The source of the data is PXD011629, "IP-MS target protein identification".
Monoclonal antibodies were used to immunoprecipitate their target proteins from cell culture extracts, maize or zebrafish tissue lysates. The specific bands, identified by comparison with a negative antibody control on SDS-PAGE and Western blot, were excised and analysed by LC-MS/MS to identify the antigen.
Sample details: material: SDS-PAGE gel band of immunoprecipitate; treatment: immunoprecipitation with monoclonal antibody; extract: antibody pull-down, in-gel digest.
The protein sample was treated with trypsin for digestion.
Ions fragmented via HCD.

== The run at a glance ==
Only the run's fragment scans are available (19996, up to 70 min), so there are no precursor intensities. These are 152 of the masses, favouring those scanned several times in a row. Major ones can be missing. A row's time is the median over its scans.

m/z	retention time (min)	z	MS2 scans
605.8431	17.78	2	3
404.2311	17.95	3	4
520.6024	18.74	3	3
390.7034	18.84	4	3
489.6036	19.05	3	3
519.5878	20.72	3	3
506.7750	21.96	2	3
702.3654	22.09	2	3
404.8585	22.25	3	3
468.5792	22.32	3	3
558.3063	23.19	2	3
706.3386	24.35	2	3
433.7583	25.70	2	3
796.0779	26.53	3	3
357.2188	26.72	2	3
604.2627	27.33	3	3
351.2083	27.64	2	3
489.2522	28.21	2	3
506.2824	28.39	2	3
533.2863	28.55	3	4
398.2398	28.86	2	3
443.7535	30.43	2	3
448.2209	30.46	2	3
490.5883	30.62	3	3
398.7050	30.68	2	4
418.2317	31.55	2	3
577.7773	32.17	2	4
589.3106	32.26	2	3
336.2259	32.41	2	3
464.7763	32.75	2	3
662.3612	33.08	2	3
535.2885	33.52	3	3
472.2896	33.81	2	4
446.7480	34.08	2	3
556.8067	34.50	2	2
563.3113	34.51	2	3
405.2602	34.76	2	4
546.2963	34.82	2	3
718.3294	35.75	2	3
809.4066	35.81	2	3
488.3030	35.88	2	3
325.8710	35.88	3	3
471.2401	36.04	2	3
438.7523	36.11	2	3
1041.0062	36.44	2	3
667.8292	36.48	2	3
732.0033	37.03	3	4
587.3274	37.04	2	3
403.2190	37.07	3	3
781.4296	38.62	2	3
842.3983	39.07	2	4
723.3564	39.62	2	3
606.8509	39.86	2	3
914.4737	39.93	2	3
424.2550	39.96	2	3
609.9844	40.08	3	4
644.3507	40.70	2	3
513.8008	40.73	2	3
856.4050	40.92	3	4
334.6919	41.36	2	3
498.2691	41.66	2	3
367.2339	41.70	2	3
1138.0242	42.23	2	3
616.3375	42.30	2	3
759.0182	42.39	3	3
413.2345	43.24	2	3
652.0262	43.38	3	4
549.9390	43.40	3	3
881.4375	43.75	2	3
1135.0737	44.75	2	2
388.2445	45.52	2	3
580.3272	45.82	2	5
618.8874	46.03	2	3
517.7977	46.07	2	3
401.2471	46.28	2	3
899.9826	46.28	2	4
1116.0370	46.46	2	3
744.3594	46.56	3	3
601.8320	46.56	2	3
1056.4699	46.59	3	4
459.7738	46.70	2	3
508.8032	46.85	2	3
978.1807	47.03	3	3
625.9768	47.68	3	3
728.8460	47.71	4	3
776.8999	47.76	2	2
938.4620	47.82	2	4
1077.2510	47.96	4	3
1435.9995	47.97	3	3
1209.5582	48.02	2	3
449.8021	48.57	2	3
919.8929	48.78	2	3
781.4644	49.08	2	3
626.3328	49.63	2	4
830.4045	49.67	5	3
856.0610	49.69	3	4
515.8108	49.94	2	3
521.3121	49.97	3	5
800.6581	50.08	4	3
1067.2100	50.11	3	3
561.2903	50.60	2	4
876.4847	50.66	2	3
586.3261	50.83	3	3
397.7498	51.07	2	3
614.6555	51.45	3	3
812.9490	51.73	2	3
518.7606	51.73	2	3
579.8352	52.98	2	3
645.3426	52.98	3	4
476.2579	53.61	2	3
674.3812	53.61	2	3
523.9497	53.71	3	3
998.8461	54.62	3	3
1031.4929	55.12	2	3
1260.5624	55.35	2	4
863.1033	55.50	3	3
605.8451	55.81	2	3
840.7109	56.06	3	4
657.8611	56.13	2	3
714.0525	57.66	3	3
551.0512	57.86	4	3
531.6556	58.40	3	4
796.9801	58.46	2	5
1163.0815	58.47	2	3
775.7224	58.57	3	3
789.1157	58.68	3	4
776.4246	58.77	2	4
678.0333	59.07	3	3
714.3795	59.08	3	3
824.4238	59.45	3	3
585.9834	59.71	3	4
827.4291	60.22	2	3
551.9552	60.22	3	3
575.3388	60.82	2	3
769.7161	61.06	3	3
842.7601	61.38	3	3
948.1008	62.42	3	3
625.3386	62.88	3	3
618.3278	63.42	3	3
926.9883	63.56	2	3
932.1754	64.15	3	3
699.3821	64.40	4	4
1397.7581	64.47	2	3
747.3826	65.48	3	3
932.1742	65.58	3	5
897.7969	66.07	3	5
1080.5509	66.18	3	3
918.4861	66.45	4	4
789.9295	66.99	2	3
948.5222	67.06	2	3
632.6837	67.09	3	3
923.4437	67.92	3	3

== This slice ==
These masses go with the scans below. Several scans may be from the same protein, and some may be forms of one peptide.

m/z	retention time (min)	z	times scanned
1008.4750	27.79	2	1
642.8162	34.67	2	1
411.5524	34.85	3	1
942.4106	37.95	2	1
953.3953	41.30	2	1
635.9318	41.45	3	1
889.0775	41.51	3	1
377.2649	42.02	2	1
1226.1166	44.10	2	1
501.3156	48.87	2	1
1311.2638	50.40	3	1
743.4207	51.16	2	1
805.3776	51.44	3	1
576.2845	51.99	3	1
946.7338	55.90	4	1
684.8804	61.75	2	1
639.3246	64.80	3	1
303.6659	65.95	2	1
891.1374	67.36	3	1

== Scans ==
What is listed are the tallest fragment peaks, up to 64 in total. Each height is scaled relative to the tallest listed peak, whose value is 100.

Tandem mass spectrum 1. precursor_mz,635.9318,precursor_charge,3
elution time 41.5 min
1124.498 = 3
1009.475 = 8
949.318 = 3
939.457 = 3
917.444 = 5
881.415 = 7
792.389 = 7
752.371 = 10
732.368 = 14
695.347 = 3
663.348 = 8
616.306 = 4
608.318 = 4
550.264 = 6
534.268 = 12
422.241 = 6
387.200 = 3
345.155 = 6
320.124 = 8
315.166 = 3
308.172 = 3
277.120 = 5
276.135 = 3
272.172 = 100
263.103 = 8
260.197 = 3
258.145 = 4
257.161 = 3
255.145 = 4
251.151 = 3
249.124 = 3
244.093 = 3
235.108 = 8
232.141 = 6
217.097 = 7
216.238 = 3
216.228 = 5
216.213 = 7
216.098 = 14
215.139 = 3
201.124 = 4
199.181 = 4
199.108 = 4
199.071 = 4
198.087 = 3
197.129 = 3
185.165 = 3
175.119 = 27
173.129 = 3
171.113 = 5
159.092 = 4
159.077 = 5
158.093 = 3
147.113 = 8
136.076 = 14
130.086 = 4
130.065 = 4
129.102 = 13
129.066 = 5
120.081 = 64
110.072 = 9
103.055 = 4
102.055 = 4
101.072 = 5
Assignment: DASM(+15.99)QDSDTFEIYDPR
ID confidence: 0.90
Competing matches: none close
From: Spliceosome-associated protein CWC27 homolog (CWC27, Q6UX04, Homo sapiens)
Peak labels: {"y_2": 272.172, "Imm-F": 120.081, "y_1": 175.119, "internal-QD-CO": 216.098, "Imm-Y": 136.076, "y_5": 663.348, "y_6": 792.389, "y_4": 550.264, "internal-FE": 277.120, "a_2": 159.077, "Imm-Q": 101.072, "y_2-NH3": 255.145, "Imm-E": 102.055, "internal-TF": 249.124, "internal-QD": 244.093, "b_9-H2O": 949.318, "y_7": 939.457, "y_3": 387.200, "y_1-NH3": 158.093}

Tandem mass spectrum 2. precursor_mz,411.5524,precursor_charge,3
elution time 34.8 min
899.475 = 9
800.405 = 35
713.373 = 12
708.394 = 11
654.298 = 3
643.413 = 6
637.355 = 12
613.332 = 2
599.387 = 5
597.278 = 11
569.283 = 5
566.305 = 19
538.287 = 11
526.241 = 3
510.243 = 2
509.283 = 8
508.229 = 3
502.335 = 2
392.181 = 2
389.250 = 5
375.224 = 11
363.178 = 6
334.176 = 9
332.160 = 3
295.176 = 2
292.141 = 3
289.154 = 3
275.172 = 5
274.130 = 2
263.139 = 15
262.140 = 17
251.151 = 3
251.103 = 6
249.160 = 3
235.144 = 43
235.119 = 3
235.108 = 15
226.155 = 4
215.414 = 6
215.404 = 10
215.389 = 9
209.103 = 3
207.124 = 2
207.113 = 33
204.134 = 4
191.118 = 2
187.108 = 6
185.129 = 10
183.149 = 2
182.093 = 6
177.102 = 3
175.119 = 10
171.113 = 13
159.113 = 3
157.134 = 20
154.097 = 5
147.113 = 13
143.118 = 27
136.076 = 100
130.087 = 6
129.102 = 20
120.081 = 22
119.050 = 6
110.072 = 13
Assignment: VAYVSFGPHAGK
ID confidence: 0.99
Competing matches: none close
From: Large ribosomal subunit protein eL14 (RPL14, P50914, Homo sapiens)
Peak labels: {"Imm-Y": 136.076, "internal-YV-CO": 235.144, "y_8": 800.405, "internal-AY-CO": 207.113, "a_2": 143.118, "Imm-F": 120.081, "y_1-H2O": 129.102, "y_6": 566.305, "internal-YV": 263.139, "internal-AY": 235.108, "y_1": 147.113, "b_2": 171.113, "Imm-H": 110.072, "y_7": 713.373, "y_9": 899.475, "b_3": 334.176, "y_5": 509.283, "y_1-NH3": 130.087, "internal-GPHA": 363.178, "y_2-NH3": 187.108, "y_3": 275.172, "y_2": 204.134, "internal-GPH": 292.141, "internal-HA": 209.103, "internal-PH": 235.119, "internal-PH-CO": 207.124}
Apparently also in the isolation window: LAVYIDK (2+), giving b_2 185.129, y_2 262.140, y_3 375.224, y_4 538.287, y_5 637.355, y_6 708.394

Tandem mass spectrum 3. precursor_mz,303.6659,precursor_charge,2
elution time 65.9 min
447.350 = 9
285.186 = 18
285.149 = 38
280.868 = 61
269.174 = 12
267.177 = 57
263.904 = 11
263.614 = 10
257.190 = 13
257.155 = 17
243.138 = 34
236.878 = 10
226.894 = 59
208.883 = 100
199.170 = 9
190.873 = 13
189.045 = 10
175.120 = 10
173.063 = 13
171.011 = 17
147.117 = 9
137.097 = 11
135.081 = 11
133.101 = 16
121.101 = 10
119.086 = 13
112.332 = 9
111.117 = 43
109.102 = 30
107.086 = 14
Assignment: not identified

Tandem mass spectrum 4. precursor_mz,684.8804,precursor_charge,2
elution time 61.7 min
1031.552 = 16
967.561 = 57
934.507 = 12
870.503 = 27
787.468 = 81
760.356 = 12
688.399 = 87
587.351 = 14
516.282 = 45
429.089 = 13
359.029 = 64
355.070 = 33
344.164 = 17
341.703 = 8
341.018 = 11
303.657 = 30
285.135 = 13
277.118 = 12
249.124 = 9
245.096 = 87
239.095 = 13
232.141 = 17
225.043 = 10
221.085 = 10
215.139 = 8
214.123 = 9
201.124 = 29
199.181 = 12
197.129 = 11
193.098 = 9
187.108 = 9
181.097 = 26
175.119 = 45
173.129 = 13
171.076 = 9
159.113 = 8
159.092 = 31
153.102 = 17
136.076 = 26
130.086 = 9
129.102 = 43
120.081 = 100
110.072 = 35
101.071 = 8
Assignment: (-17.03)-QIIPM(+15.99)VTELIGR
ID confidence: 0.99
Competing matches: none close
From: Mitochondrial ribosome-associated GTPase 1 (MTG1, Q9BT17, Homo sapiens)
Peak labels: {"y_6": 688.399, "y_7": 787.468, "y_9-CH4SO": 967.561, "y_9²⁺": 516.282, "y_1": 175.119, "y_8-CH4SO": 870.503, "internal-PM(+15.99)V": 344.164, "y_2": 232.141, "y_9": 1031.552, "y_5": 587.351, "y_8": 934.507, "a_2": 197.129, "Imm-Q": 101.071}

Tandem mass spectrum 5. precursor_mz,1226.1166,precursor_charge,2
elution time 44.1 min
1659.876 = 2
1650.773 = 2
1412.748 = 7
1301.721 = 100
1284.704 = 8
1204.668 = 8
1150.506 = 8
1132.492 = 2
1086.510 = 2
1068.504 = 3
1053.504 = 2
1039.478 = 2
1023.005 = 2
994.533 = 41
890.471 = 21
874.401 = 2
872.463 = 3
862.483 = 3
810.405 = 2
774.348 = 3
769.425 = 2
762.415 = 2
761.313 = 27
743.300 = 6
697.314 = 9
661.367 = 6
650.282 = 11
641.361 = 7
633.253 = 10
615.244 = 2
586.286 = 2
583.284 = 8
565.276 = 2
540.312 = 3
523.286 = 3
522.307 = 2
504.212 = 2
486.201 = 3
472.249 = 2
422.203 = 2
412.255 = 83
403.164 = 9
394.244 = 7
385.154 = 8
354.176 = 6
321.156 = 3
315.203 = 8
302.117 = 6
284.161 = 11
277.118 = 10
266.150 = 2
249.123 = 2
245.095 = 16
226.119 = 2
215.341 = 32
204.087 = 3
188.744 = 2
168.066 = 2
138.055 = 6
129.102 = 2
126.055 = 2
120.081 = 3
Assignment: FELPM(+15.99)GTTEQPPLPQQTQPPAK
ID confidence: 0.90
Competing matches: none close
From: Cleavage and polyadenylation specificity factor subunit 4 (CPSF4, O95639, Homo sapiens)
Peak labels: {"y_12": 1301.721, "y_4": 412.255, "y_9": 994.533, "internal-PM(+15.99)": 245.095, "b_2": 277.118, "internal-PM(+15.99)GTTE": 633.253, "internal-PM(+15.99)GT": 403.164, "y_12-NH3": 1284.704, "internal-PQQTQ": 583.284, "y_11": 1204.668, "b_10": 1150.506, "y_3": 315.203, "y_4-H2O": 394.244, "y_6": 641.361, "y_13-NH3": 1412.748, "internal-PM(+15.99)G": 302.117, "internal-PQQ": 354.176, "internal-PPLPQQ": 661.367, "y_5": 540.312, "y_5-NH3": 523.286, "b_7-H2O": 774.348, "Imm-F": 120.081, "y_15": 1659.876, "y_1-H2O": 129.102, "y_19-NH3²⁺": 1023.005, "internal-PPA": 266.150, "b_10-H2O": 1132.492, "internal-PM(+15.99)GTT": 504.212, "b_10-CH4SO": 1086.510, "y_7": 769.425, "a_2": 249.123, "internal-QP": 226.119}

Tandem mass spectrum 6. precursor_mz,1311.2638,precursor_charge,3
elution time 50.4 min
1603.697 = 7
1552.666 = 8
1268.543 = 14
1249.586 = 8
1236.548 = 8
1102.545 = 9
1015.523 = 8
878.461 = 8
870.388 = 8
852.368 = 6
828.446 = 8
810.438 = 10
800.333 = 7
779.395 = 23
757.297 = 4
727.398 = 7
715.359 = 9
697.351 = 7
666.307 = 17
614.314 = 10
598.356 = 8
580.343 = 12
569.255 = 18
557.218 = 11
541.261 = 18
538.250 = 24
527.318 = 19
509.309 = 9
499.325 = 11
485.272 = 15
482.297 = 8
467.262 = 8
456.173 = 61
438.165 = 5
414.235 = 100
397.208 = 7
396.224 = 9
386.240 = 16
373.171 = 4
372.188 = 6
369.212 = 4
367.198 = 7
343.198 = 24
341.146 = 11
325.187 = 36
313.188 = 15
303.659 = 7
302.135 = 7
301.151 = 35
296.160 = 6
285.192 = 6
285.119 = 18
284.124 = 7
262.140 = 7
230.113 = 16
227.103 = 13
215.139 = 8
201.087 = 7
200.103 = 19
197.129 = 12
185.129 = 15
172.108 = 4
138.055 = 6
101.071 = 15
Assignment: LTQAIAETPENDIPETEVEDDEGWM(+15.99)SHVLQFEDK
ID confidence: 0.90
Competing matches: none close
From: Spliceosome-associated protein CWC27 homolog (CWC27, Q6UX04, Homo sapiens)
Peak labels: {"b_4": 414.235, "internal-PEND": 456.173, "b_3-H2O": 325.187, "internal-TQA": 301.151, "y_4": 538.250, "b_3": 343.198, "y_6": 779.395, "b_5": 527.318, "internal-QA": 200.103, "internal-PENDI": 569.255, "y_5": 666.307, "internal-TQ": 230.113, "a_4": 386.240, "internal-AI": 185.129, "Imm-Q": 101.071, "internal-QAI": 313.188, "y_21²⁺": 1268.543, "internal-PE": 227.103, "b_6-H2O": 580.343, "b_2-H2O": 197.129, "a_5": 499.325, "internal-PEN": 341.146, "b_8-H2O": 810.438, "y_9": 1102.545, "b_5-H2O": 509.309, "b_4-H2O": 396.224, "y_8": 1015.523, "b_8": 828.446, "b_2": 215.139, "b_6": 598.356, "y_7": 878.461, "y_21-CH4SO²⁺": 1236.548, "y_10": 1249.586, "y_26²⁺": 1552.666, "internal-AET-H2O": 284.124, "y_2": 262.140, "internal-AE": 201.087, "b_4-NH3": 397.208, "b_7": 727.398, "internal-AET": 302.135, "internal-QA-CO": 172.108, "y_3-H2O": 373.171}

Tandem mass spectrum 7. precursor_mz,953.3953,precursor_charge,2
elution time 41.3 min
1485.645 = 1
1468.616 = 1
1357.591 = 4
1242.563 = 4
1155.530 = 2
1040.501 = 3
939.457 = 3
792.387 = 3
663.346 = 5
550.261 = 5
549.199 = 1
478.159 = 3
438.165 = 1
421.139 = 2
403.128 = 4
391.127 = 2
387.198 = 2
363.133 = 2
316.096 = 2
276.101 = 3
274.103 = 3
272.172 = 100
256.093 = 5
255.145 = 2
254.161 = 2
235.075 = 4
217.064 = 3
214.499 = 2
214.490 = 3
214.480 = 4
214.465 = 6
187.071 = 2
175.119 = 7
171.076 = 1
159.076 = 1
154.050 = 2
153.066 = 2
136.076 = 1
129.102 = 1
The same neutral mass as scan 1, in a different charge state and at about the same time. Recurring here: scan 1's y_1, y_2, y_3, y_4, y_5, y_6 and y_7.
Assignment: DASM(+15.99)QDSDTFEIYDPR
ID confidence: 0.99
Competing matches: none close
From: Spliceosome-associated protein CWC27 homolog (CWC27, Q6UX04, Homo sapiens)
Peak labels: {"y_2": 272.172, "y_1": 175.119, "b_3-H2O": 256.093, "y_5": 663.346, "y_4": 550.261, "b_4-H2O": 403.128, "internal-SM(+15.99)": 235.075, "y_11": 1357.591, "y_10": 1242.563, "y_6": 792.387, "y_8": 1040.501, "b_3": 274.103, "y_7": 939.457, "internal-SM(+15.99)-H2O": 217.064, "internal-SM(+15.99)QD": 478.159, "internal-M(+15.99)Q": 276.101, "y_2-NH3": 255.145, "y_9": 1155.530, "y_3": 387.198, "internal-SM(+15.99)Q": 363.133, "b_2": 187.071, "internal-M(+15.99)QD": 391.127, "b_4": 421.139, "y_2-H2O": 254.161, "y_12-NH3": 1468.616, "b_5": 549.199, "a_2": 159.076, "y_12": 1485.645, "Imm-Y": 136.076}

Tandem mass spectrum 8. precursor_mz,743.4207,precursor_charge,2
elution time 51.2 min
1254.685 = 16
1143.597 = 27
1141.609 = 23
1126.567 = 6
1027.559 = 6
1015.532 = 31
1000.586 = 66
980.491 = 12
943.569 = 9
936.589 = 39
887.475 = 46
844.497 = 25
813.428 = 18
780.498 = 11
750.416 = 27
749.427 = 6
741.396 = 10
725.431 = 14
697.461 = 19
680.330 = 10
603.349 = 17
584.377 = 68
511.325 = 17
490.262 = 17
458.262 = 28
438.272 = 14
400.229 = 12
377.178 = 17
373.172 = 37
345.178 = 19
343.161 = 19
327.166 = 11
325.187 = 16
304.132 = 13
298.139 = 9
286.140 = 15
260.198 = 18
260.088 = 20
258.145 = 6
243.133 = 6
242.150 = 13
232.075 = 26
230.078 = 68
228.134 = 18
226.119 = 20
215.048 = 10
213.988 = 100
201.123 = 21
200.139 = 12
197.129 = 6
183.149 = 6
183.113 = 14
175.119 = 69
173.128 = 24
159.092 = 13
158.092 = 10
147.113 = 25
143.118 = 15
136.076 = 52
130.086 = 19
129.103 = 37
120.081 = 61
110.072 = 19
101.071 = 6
Assignment: LSDGIGVM(+15.99)LPQVLK
ID confidence: 0.99
Competing matches: none close
From: DNA mismatch repair protein Msh6 (MSH6, P52701, Homo sapiens)
Peak labels: {"y_5": 584.377, "y_9": 1000.586, "y_9-CH4SO": 936.589, "y_1-H2O": 129.103, "b_4": 373.172, "y_7": 844.497, "y_1": 147.113, "a_2": 173.128, "b_2": 201.123, "internal-SDG": 260.088, "internal-DGIG": 343.161, "a_4": 345.178, "y_6": 697.461, "y_1-NH3": 130.086, "internal-GIG": 228.134, "y_2": 260.198, "internal-PQV": 325.187, "internal-DGI": 286.140, "internal-LPQV": 438.272, "b_2-H2O": 183.113, "internal-GVM(+15.99)": 304.132, "y_7-CH4SO": 780.498, "b_3-H2O": 298.139, "y_8": 943.569, "Imm-Q": 101.071}

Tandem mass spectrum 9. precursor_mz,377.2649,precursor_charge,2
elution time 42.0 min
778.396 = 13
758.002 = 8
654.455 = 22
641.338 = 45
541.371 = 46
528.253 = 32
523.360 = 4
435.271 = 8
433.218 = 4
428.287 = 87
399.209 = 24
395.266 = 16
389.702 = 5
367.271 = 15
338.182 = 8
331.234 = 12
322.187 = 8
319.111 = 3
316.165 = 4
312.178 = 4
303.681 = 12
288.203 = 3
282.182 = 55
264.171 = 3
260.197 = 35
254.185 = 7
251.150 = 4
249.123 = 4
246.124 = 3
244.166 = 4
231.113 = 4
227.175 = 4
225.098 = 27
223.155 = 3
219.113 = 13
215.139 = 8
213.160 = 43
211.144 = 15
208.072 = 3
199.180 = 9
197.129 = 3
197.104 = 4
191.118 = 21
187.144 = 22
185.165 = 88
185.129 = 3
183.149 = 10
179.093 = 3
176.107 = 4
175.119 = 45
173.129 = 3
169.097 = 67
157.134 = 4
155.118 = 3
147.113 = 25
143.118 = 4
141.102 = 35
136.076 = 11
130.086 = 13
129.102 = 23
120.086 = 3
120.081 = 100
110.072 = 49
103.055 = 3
Assignment: VLLPAIK
ID confidence: 0.45
Competing matches: VLIPALK (0.45)
I/L variants: identical fragment masses.
From: HEAT repeat-containing protein 1 (HEATR1, Q9H583, Homo sapiens) (or a close relative)
Peak labels (first sequence): {"a_2": 185.165, "y_4": 428.287, "internal-LPA": 282.182, "y_5": 541.371, "b_2": 213.160, "y_2": 260.197, "y_1": 147.113, "y_1-H2O": 129.102, "y_6": 654.455, "internal-LLPA": 395.266, "y_1-NH3": 130.086, "y_3": 331.234}

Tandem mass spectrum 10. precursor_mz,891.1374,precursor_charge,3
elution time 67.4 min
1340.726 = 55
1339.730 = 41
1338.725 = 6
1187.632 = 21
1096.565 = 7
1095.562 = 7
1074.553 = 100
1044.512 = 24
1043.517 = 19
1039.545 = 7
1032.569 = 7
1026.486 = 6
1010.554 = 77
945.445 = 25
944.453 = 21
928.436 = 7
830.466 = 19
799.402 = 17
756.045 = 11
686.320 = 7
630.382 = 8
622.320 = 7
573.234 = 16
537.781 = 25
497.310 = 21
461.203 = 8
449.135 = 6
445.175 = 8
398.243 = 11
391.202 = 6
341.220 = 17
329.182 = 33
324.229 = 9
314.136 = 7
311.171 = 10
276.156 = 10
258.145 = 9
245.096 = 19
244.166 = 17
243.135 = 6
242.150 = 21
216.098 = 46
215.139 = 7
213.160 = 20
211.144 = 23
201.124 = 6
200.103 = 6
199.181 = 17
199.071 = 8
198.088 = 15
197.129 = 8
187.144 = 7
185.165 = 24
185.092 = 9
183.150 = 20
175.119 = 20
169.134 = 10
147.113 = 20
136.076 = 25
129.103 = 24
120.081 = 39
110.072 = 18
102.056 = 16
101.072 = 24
Assignment: VLQGVNGEM(+15.99)VLSQLLPM(+15.99)AEQLLEK
ID confidence: 0.99
Competing matches: none close
From: HEAT repeat-containing protein 1 (HEATR1, Q9H583, Homo sapiens)
Peak labels: {"y_9": 1074.553, "y_9-CH4SO": 1010.554, "internal-LSQ": 329.182, "y_9²⁺": 537.781, "a_2": 185.165, "y_1-H2O": 129.103, "b_10 M+1": 1044.512, "Imm-Q": 101.072, "b_9": 944.453, "y_10": 1187.632, "b_5": 497.310, "b_2": 213.160, "y_1": 147.113, "b_10": 1043.517, "y_7": 830.466, "b_3": 341.220, "internal-PM(+15.99)AEQ": 573.234, "Imm-E": 102.056, "b_4": 398.243, "internal-LSQ-H2O": 311.171, "y_2": 276.156, "y_2-H2O": 258.145, "internal-LLP": 324.229, "internal-PM(+15.99)AE": 445.175, "y_5": 630.382, "internal-PM(+15.99)AEQL": 686.320, "b_10-NH3": 1026.486}

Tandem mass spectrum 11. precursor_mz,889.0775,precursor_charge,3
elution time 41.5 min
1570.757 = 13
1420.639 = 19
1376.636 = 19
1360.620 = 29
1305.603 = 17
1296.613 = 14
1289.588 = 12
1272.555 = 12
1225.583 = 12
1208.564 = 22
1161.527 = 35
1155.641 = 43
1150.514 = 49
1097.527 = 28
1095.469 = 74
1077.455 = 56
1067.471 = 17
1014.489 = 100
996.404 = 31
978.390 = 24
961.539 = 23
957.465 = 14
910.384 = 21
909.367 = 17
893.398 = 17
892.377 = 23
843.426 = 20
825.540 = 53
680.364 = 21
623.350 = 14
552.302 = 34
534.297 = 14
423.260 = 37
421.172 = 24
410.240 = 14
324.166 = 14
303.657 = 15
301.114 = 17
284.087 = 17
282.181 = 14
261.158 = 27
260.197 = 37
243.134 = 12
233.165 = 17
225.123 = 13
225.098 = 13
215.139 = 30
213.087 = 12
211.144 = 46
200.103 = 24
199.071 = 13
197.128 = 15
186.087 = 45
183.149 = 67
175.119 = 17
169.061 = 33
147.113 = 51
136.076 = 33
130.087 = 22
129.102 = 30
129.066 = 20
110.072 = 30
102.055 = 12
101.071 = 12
Assignment: GQDEDQVHSVPIAQM(+15.99)GNYQEYLK
ID confidence: 0.99
Competing matches: none close
From: Integrator complex subunit 6 (INTS6, Q9UL03, Homo sapiens)
Peak labels: {"y_8": 1014.489, "b_10": 1095.469, "internal-PI-CO": 183.149, "b_10-H2O": 1077.455, "y_1": 147.113, "internal-PI": 211.144, "b_2": 186.087, "y_3": 423.260, "y_2": 260.197, "y_9": 1161.527, "y_4": 552.302, "b_2-NH3": 169.061, "Imm-Y": 136.076, "b_9": 996.404, "Imm-H": 110.072, "y_1-H2O": 129.102, "y_11": 1360.620, "y_9-CH4SO": 1097.527, "b_9-H2O": 978.390, "internal-YQE": 421.172, "internal-AQ": 200.103, "y_1-NH3": 130.087, "y_5": 680.364, "y_6": 843.426, "b_13": 1376.636, "b_8": 909.367, "a_10": 1067.471, "b_3-NH3": 284.087, "b_12": 1305.603, "b_3": 301.114, "internal-VP": 197.128, "internal-PIA": 282.181, "internal-PIAQ": 410.240, "internal-VHS": 324.166, "y_4-H2O": 534.297, "y_7": 957.465, "internal-HS": 225.098, "y_13": 1570.757, "y_10-NH3": 1272.555, "y_10-CH4SO": 1225.583, "y_10": 1289.588, "Imm-Q": 101.071, "Imm-E": 102.055}

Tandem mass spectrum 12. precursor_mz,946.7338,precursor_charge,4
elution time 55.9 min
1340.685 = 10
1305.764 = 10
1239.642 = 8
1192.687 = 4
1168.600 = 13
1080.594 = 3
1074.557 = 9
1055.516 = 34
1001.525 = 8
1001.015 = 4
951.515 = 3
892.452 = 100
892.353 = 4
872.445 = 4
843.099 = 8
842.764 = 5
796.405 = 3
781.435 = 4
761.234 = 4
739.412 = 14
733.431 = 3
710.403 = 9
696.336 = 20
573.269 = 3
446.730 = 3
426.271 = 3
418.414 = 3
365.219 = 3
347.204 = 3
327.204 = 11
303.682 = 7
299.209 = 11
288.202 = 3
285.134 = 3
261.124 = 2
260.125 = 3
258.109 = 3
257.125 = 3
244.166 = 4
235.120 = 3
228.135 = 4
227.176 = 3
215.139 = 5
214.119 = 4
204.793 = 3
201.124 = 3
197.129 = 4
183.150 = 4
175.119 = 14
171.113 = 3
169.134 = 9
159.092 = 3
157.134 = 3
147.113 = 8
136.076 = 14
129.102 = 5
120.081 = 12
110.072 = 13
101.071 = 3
Assignment: VGGLVFHAIGQLLPHQM(+15.99)ADFHSATALYPVGYEATR via the M+1 peak
ID confidence: 0.95
Competing matches: none close
From: Histone-lysine N-methyltransferase 2D (KMT2D, O14686, Homo sapiens)
Peak labels: {"y_8": 892.452, "y_9": 1055.516, "y_6": 696.336, "y_1": 175.119, "Imm-Y": 136.076, "y_10": 1168.600, "Imm-H": 110.072, "Imm-F": 120.081, "a_4": 299.209, "b_4": 327.204, "y_12": 1340.685, "b_13": 1305.764, "b_7": 710.403, "internal-PV-CO": 169.134, "b_20²⁺": 1074.557, "b_19²⁺ M+1": 1001.525, "y_11": 1239.642, "a_2": 129.102, "b_12": 1192.687, "b_25³⁺": 872.445, "b_8": 781.435, "internal-GGL": 228.135, "b_19²⁺": 1001.015, "b_3": 214.119, "internal-PV": 197.129, "b_5": 426.271, "y_8²⁺": 446.730, "Imm-Q": 101.071, "y_3": 347.204, "internal-SAT": 260.125, "internal-FH": 285.134, "internal-GL": 171.113, "internal-PH": 235.120, "internal-LL": 227.176, "internal-YP": 261.124}

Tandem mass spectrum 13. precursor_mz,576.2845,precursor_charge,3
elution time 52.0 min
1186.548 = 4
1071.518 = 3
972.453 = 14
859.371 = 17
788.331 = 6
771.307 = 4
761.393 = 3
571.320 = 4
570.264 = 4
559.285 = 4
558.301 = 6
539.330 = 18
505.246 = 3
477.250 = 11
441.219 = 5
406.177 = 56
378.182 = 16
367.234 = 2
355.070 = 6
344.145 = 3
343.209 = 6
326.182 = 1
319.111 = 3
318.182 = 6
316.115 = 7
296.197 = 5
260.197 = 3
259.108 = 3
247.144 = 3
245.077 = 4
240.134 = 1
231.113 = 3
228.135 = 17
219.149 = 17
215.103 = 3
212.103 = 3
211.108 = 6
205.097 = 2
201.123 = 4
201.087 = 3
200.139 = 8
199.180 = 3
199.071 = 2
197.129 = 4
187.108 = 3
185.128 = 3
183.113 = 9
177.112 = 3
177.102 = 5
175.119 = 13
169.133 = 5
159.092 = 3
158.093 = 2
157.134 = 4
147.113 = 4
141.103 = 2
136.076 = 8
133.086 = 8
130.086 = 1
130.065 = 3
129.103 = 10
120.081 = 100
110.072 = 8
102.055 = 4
Assignment: INLAEDVLAW(+31.99)EHER
ID confidence: 0.90
Competing matches: none close
From: BOS complex subunit NCLN (NCLN, Q969V3, Homo sapiens)
Peak labels: {"y_6": 859.371, "b_2": 228.135, "y_7": 972.453, "y_1": 175.119, "Imm-H": 110.072, "a_2": 200.139, "internal-AED": 316.115, "b_2-NH3": 211.108, "y_5": 788.331, "y_3": 441.219, "y_5-NH3": 771.307, "y_9": 1186.548, "y_4": 570.264, "Imm-E": 102.055, "y_8": 1071.518, "internal-EDV": 344.145, "Imm-W": 159.092, "y_1-NH3": 158.093}

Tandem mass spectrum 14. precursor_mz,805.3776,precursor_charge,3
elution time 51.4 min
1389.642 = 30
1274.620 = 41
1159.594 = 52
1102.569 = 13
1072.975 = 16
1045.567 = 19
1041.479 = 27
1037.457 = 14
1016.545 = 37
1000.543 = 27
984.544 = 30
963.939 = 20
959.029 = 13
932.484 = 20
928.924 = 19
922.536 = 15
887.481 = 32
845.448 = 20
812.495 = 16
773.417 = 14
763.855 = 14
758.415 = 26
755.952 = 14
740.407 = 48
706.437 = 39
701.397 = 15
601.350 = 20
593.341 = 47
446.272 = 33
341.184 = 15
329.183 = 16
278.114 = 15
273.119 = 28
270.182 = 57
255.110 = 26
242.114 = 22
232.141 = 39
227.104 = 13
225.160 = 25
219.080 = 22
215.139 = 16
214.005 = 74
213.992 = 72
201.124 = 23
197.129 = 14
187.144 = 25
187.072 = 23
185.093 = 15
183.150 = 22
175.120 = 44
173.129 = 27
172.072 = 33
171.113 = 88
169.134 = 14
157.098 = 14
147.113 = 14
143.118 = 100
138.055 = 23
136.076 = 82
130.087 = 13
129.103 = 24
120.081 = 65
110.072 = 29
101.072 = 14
Assignment: GLVAM(+15.99)ANAGSHDN(+0.98)GSQFFFTLGR
ID confidence: 0.99
Competing matches: none close
From: Spliceosome-associated protein CWC27 homolog (CWC27, Q6UX04, Homo sapiens)
Peak labels: {"a_2": 143.118, "b_2": 171.113, "Imm-F": 120.081, "b_3": 270.182, "y_10": 1159.594, "y_6": 740.407, "y_5": 593.341, "y_1": 175.120, "y_11": 1274.620, "y_2": 232.141, "y_4": 446.272, "y_7": 887.481, "y_12": 1389.642, "Imm-H": 110.072, "internal-GSQ": 273.119, "internal-GSQ-H2O": 255.110, "internal-TL-CO": 187.144, "internal-AM(+15.99)": 219.080, "y_18²⁺": 963.939, "y_20²⁺": 1072.975, "internal-TL": 215.139, "internal-TL-H2O": 197.129, "y_13²⁺": 763.855, "y_19²⁺": 1037.457, "Imm-Q": 101.072, "y_9": 1102.569}

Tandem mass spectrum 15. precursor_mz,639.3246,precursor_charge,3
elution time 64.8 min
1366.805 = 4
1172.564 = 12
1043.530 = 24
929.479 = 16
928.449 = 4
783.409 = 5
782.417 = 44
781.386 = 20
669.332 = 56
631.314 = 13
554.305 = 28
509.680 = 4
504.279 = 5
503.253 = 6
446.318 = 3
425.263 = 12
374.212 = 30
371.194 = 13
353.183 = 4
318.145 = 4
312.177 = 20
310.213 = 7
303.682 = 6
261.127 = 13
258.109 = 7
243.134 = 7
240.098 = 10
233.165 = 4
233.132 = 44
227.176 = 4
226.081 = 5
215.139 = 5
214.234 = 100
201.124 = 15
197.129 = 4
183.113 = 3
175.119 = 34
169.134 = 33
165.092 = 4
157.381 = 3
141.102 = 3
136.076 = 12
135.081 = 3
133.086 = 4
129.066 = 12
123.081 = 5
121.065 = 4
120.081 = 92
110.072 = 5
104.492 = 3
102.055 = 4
Assignment: M(+15.99)LIEQLENFLDEIHR
ID confidence: 0.99
Competing matches: none close
From: Integrator complex subunit 6 (INTS6, Q9UL03, Homo sapiens)
Peak labels: {"Imm-F": 120.081, "y_5": 669.332, "a_2": 233.132, "y_6": 782.417, "y_1": 175.119, "b_3": 374.212, "y_4": 554.305, "y_8": 1043.530, "y_2": 312.177, "y_7": 929.479, "internal-IEQ": 371.194, "b_2": 261.127, "b_5": 631.314, "y_9": 1172.564, "y_3": 425.263, "internal-EQ-H2O": 240.098, "internal-IE": 243.134, "internal-EQ": 258.109, "b_3-CH4SO": 310.213, "b_4": 503.253, "internal-IE-CO": 215.139, "Imm-H": 110.072, "Imm-E": 102.055, "b_2-CH4SO": 197.129, "internal-IEQ-H2O": 353.183, "internal-LI": 227.176}

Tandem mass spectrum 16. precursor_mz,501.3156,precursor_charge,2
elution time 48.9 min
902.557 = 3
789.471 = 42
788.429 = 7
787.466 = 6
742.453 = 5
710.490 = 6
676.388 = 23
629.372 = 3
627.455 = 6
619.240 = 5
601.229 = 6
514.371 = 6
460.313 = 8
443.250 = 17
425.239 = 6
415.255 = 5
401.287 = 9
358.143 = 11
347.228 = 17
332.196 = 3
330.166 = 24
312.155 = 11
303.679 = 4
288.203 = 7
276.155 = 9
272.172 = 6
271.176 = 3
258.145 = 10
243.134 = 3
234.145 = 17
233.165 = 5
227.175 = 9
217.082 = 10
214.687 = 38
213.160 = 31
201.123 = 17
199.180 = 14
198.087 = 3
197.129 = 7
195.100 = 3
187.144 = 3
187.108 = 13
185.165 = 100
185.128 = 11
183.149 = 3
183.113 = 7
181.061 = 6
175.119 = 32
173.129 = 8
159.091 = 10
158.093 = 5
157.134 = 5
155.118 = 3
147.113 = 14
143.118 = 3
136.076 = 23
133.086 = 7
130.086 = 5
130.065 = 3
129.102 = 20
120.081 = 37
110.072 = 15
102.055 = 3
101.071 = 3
Assignment: VILSELLSK
ID confidence: 0.99
Competing matches: none close
From: StAR-related lipid transfer protein 3 (STARD3, Q14849, Homo sapiens)
Peak labels: {"a_2": 185.165, "y_7": 789.471, "b_2": 213.160, "internal-LSE": 330.166, "y_6": 676.388, "y_1-H2O": 129.102, "y_2": 234.145, "internal-ILSE": 443.250, "y_3": 347.228, "y_1": 147.113, "internal-LSE-H2O": 312.155, "y_4": 460.313, "y_1-NH3": 130.086, "y_8": 902.557, "Imm-E": 102.055}

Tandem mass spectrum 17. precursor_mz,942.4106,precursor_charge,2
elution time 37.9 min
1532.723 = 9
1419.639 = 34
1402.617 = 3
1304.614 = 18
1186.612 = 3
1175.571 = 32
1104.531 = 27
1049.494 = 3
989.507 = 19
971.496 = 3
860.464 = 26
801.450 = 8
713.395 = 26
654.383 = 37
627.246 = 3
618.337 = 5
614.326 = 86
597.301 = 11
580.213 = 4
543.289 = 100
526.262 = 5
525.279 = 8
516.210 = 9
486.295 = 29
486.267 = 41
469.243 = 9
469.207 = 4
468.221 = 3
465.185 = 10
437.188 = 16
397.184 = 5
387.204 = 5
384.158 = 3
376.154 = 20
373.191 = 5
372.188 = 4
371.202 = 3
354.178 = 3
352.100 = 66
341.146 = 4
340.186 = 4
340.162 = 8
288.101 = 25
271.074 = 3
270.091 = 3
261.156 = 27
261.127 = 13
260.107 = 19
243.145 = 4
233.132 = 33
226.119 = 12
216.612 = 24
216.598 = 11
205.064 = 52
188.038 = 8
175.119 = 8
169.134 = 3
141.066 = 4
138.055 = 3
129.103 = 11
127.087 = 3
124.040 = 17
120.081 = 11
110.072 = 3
Assignment: GM(+15.99)M(+15.99)IDEADEFVAGPQNK
ID confidence: 0.99
Competing matches: none close
From: Integrator complex subunit 6 (INTS6, Q9UL03, Homo sapiens) (or a close relative)
Peak labels: {"y_5": 543.289, "y_6": 614.326, "b_3": 352.100, "b_2": 205.064, "y_4": 486.267, "y_13": 1419.639, "internal-M(+15.99)I-CO": 233.132, "y_11": 1175.571, "y_10": 1104.531, "y_2": 261.156, "y_8": 860.464, "y_7": 713.395, "b_3-CH4SO": 288.101, "internal-M(+15.99)ID": 376.154, "y_9": 989.507, "y_12": 1304.614, "a_4": 437.188, "internal-M(+15.99)I": 261.127, "internal-PQ": 226.119, "Imm-F": 120.081, "y_1-H2O": 129.103, "y_6-NH3": 597.301, "b_4": 465.185, "y_14": 1532.723, "y_4-NH3": 469.243, "b_5-CH4SO": 516.210, "internal-PQN": 340.162, "y_5-NH3": 526.262, "internal-GPQN": 397.184, "y_2-H2O": 243.145, "y_3-NH3": 372.188, "b_5": 580.213, "b_2-CH4SO": 141.066, "y_9-H2O": 971.496, "y_13-NH3": 1402.617, "internal-AGPQ": 354.178, "y_3-H2O": 371.202}

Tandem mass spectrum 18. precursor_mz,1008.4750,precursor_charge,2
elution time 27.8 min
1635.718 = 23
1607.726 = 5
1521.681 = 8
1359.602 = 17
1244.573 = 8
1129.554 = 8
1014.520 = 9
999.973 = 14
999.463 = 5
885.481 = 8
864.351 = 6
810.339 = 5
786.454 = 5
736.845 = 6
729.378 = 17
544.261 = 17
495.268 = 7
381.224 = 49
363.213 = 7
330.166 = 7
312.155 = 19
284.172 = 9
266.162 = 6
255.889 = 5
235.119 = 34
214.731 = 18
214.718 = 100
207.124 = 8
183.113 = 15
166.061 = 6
Assignment: LSEVDIDDDERPHNPHK
ID confidence: 0.99
Competing matches: none close
From: Spliceosome-associated protein CWC27 homolog (CWC27, Q6UX04, Homo sapiens)
Peak labels: {"y_3": 381.224, "internal-PH": 235.119, "b_14": 1635.718, "b_3-H2O": 312.155, "b_5": 544.261, "y_6": 729.378, "y_11": 1359.602, "b_2-H2O": 183.113, "y_8": 1014.520, "y_2": 284.172, "y_10": 1244.573, "internal-PH-CO": 207.124, "y_9": 1129.554, "b_13": 1521.681, "y_7": 885.481, "y_3-H2O": 363.213, "b_3": 330.166, "y_4": 495.268, "y_2-H2O": 266.162, "y_12²⁺": 736.845, "precursor-H2O²⁺": 999.463, "a_14": 1607.726}

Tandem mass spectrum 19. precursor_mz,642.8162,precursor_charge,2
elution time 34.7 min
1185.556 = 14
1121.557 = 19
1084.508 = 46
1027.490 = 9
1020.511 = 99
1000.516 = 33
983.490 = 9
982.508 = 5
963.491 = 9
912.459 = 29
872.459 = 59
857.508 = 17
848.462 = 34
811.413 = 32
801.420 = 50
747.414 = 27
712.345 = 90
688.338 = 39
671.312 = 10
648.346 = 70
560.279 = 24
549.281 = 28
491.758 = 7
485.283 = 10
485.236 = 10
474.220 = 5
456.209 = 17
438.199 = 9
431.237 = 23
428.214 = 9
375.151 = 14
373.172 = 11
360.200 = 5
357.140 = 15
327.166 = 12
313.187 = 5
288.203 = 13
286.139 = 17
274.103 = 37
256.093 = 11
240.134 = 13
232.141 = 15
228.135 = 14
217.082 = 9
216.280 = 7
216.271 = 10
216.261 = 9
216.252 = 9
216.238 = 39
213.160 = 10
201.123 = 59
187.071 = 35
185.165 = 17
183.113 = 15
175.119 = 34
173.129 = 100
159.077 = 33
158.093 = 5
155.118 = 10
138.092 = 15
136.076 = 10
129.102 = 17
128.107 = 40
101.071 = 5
Assignment: VTGDTVYNM(+15.99)LR
ID confidence: 0.99
Competing matches: none close
From: Spliceosome-associated protein CWC27 homolog (CWC27, Q6UX04, Homo sapiens)
Peak labels: {"a_2": 173.129, "y_9-CH4SO": 1020.511, "y_5": 712.345, "y_5-CH4SO": 648.346, "b_2": 201.123, "y_9": 1084.508, "internal-TGD": 274.103, "y_1": 175.119, "y_7-CH4SO": 848.462, "y_6": 811.413, "y_7": 912.459, "y_4": 549.281, "y_6-CH4SO": 747.414, "y_10-CH4SO": 1121.557, "b_5-H2O": 456.209, "b_2-H2O": 183.113, "internal-TGDT": 375.151, "y_10": 1185.556, "b_3-H2O": 240.134, "y_2": 288.203, "b_4": 373.172, "internal-TGD-H2O": 256.093, "y_4-CH4SO": 485.283, "Imm-Y": 136.076, "y_8": 1027.490, "y_8-CH4SO": 963.491, "y_1-NH3": 158.093, "b_5": 474.220}
Apparently also in the isolation window: DAVQALQEAQGR (2+), giving b_2 187.071, y_2 232.141, b_3 286.139, y_3 360.200, y_4 431.237, b_5 485.236, y_5 560.279, y_6 688.338, y_7 801.420, y_8 872.459, y_9 1000.516

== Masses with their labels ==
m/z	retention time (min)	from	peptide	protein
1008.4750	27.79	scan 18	LSEVDIDDDERPHNPHK	CWC27
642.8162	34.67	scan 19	VTGDTVYNM(+15.99)LR	CWC27
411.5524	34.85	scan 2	VAYVSFGPHAGK	RPL14
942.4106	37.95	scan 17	GM(+15.99)M(+15.99)IDEADEFVAGPQNK	INTS6 (or a close relative)
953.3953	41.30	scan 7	DASM(+15.99)QDSDTFEIYDPR	CWC27
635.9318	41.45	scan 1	DASM(+15.99)QDSDTFEIYDPR	CWC27
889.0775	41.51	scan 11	GQDEDQVHSVPIAQM(+15.99)GNYQEYLK	INTS6
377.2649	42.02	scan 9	VLLPAIK (I or L uncertain)	HEATR1 (or a close relative)
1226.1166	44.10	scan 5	FELPM(+15.99)GTTEQPPLPQQTQPPAK	CPSF4
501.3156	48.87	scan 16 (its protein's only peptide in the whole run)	VILSELLSK	STARD3 (rests on one peptide)
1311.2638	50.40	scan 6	LTQAIAETPENDIPETEVEDDEGWM(+15.99)SHVLQFEDK	CWC27
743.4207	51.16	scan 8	LSDGIGVM(+15.99)LPQVLK	MSH6
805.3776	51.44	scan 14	GLVAM(+15.99)ANAGSHDN(+0.98)GSQFFFTLGR	CWC27
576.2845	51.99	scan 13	INLAEDVLAW(+31.99)EHER	NCLN
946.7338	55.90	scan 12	VGGLVFHAIGQLLPHQM(+15.99)ADFHSATALYPVGYEATR via the M+1 peak	KMT2D
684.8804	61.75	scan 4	(-17.03)-QIIPM(+15.99)VTELIGR	MTG1
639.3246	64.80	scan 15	M(+15.99)LIEQLENFLDEIHR	INTS6
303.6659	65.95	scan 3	unknown	-
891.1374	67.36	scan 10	VLQGVNGEM(+15.99)VLSQLLPM(+15.99)AEQLLEK	HEATR1

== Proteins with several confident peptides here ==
- Scans 1, 6, 7, 14, 18 and 19: 5 peptides of Spliceosome-associated protein CWC27 homolog (CWC27, Q6UX04, Homo sapiens). These scans cover residues 97-119, 133-160, 396-429 and 435-450 of its 472 residues.
- Scans 9 and 10: 2 peptides of HEAT repeat-containing protein 1 (HEATR1, Q9H583, Homo sapiens). These scans cover residues 1021-1044 and 1821-1827 of its 2144 residues. 1 of the peptides could also come from a close relative.
- Scans 11, 15 and 17: 3 peptides of Integrator complex subunit 6 (INTS6, Q9UL03, Homo sapiens). These scans cover residues 573-595, 625-641 and 862-876 of its 887 residues. 1 of the peptides could also come from a close relative.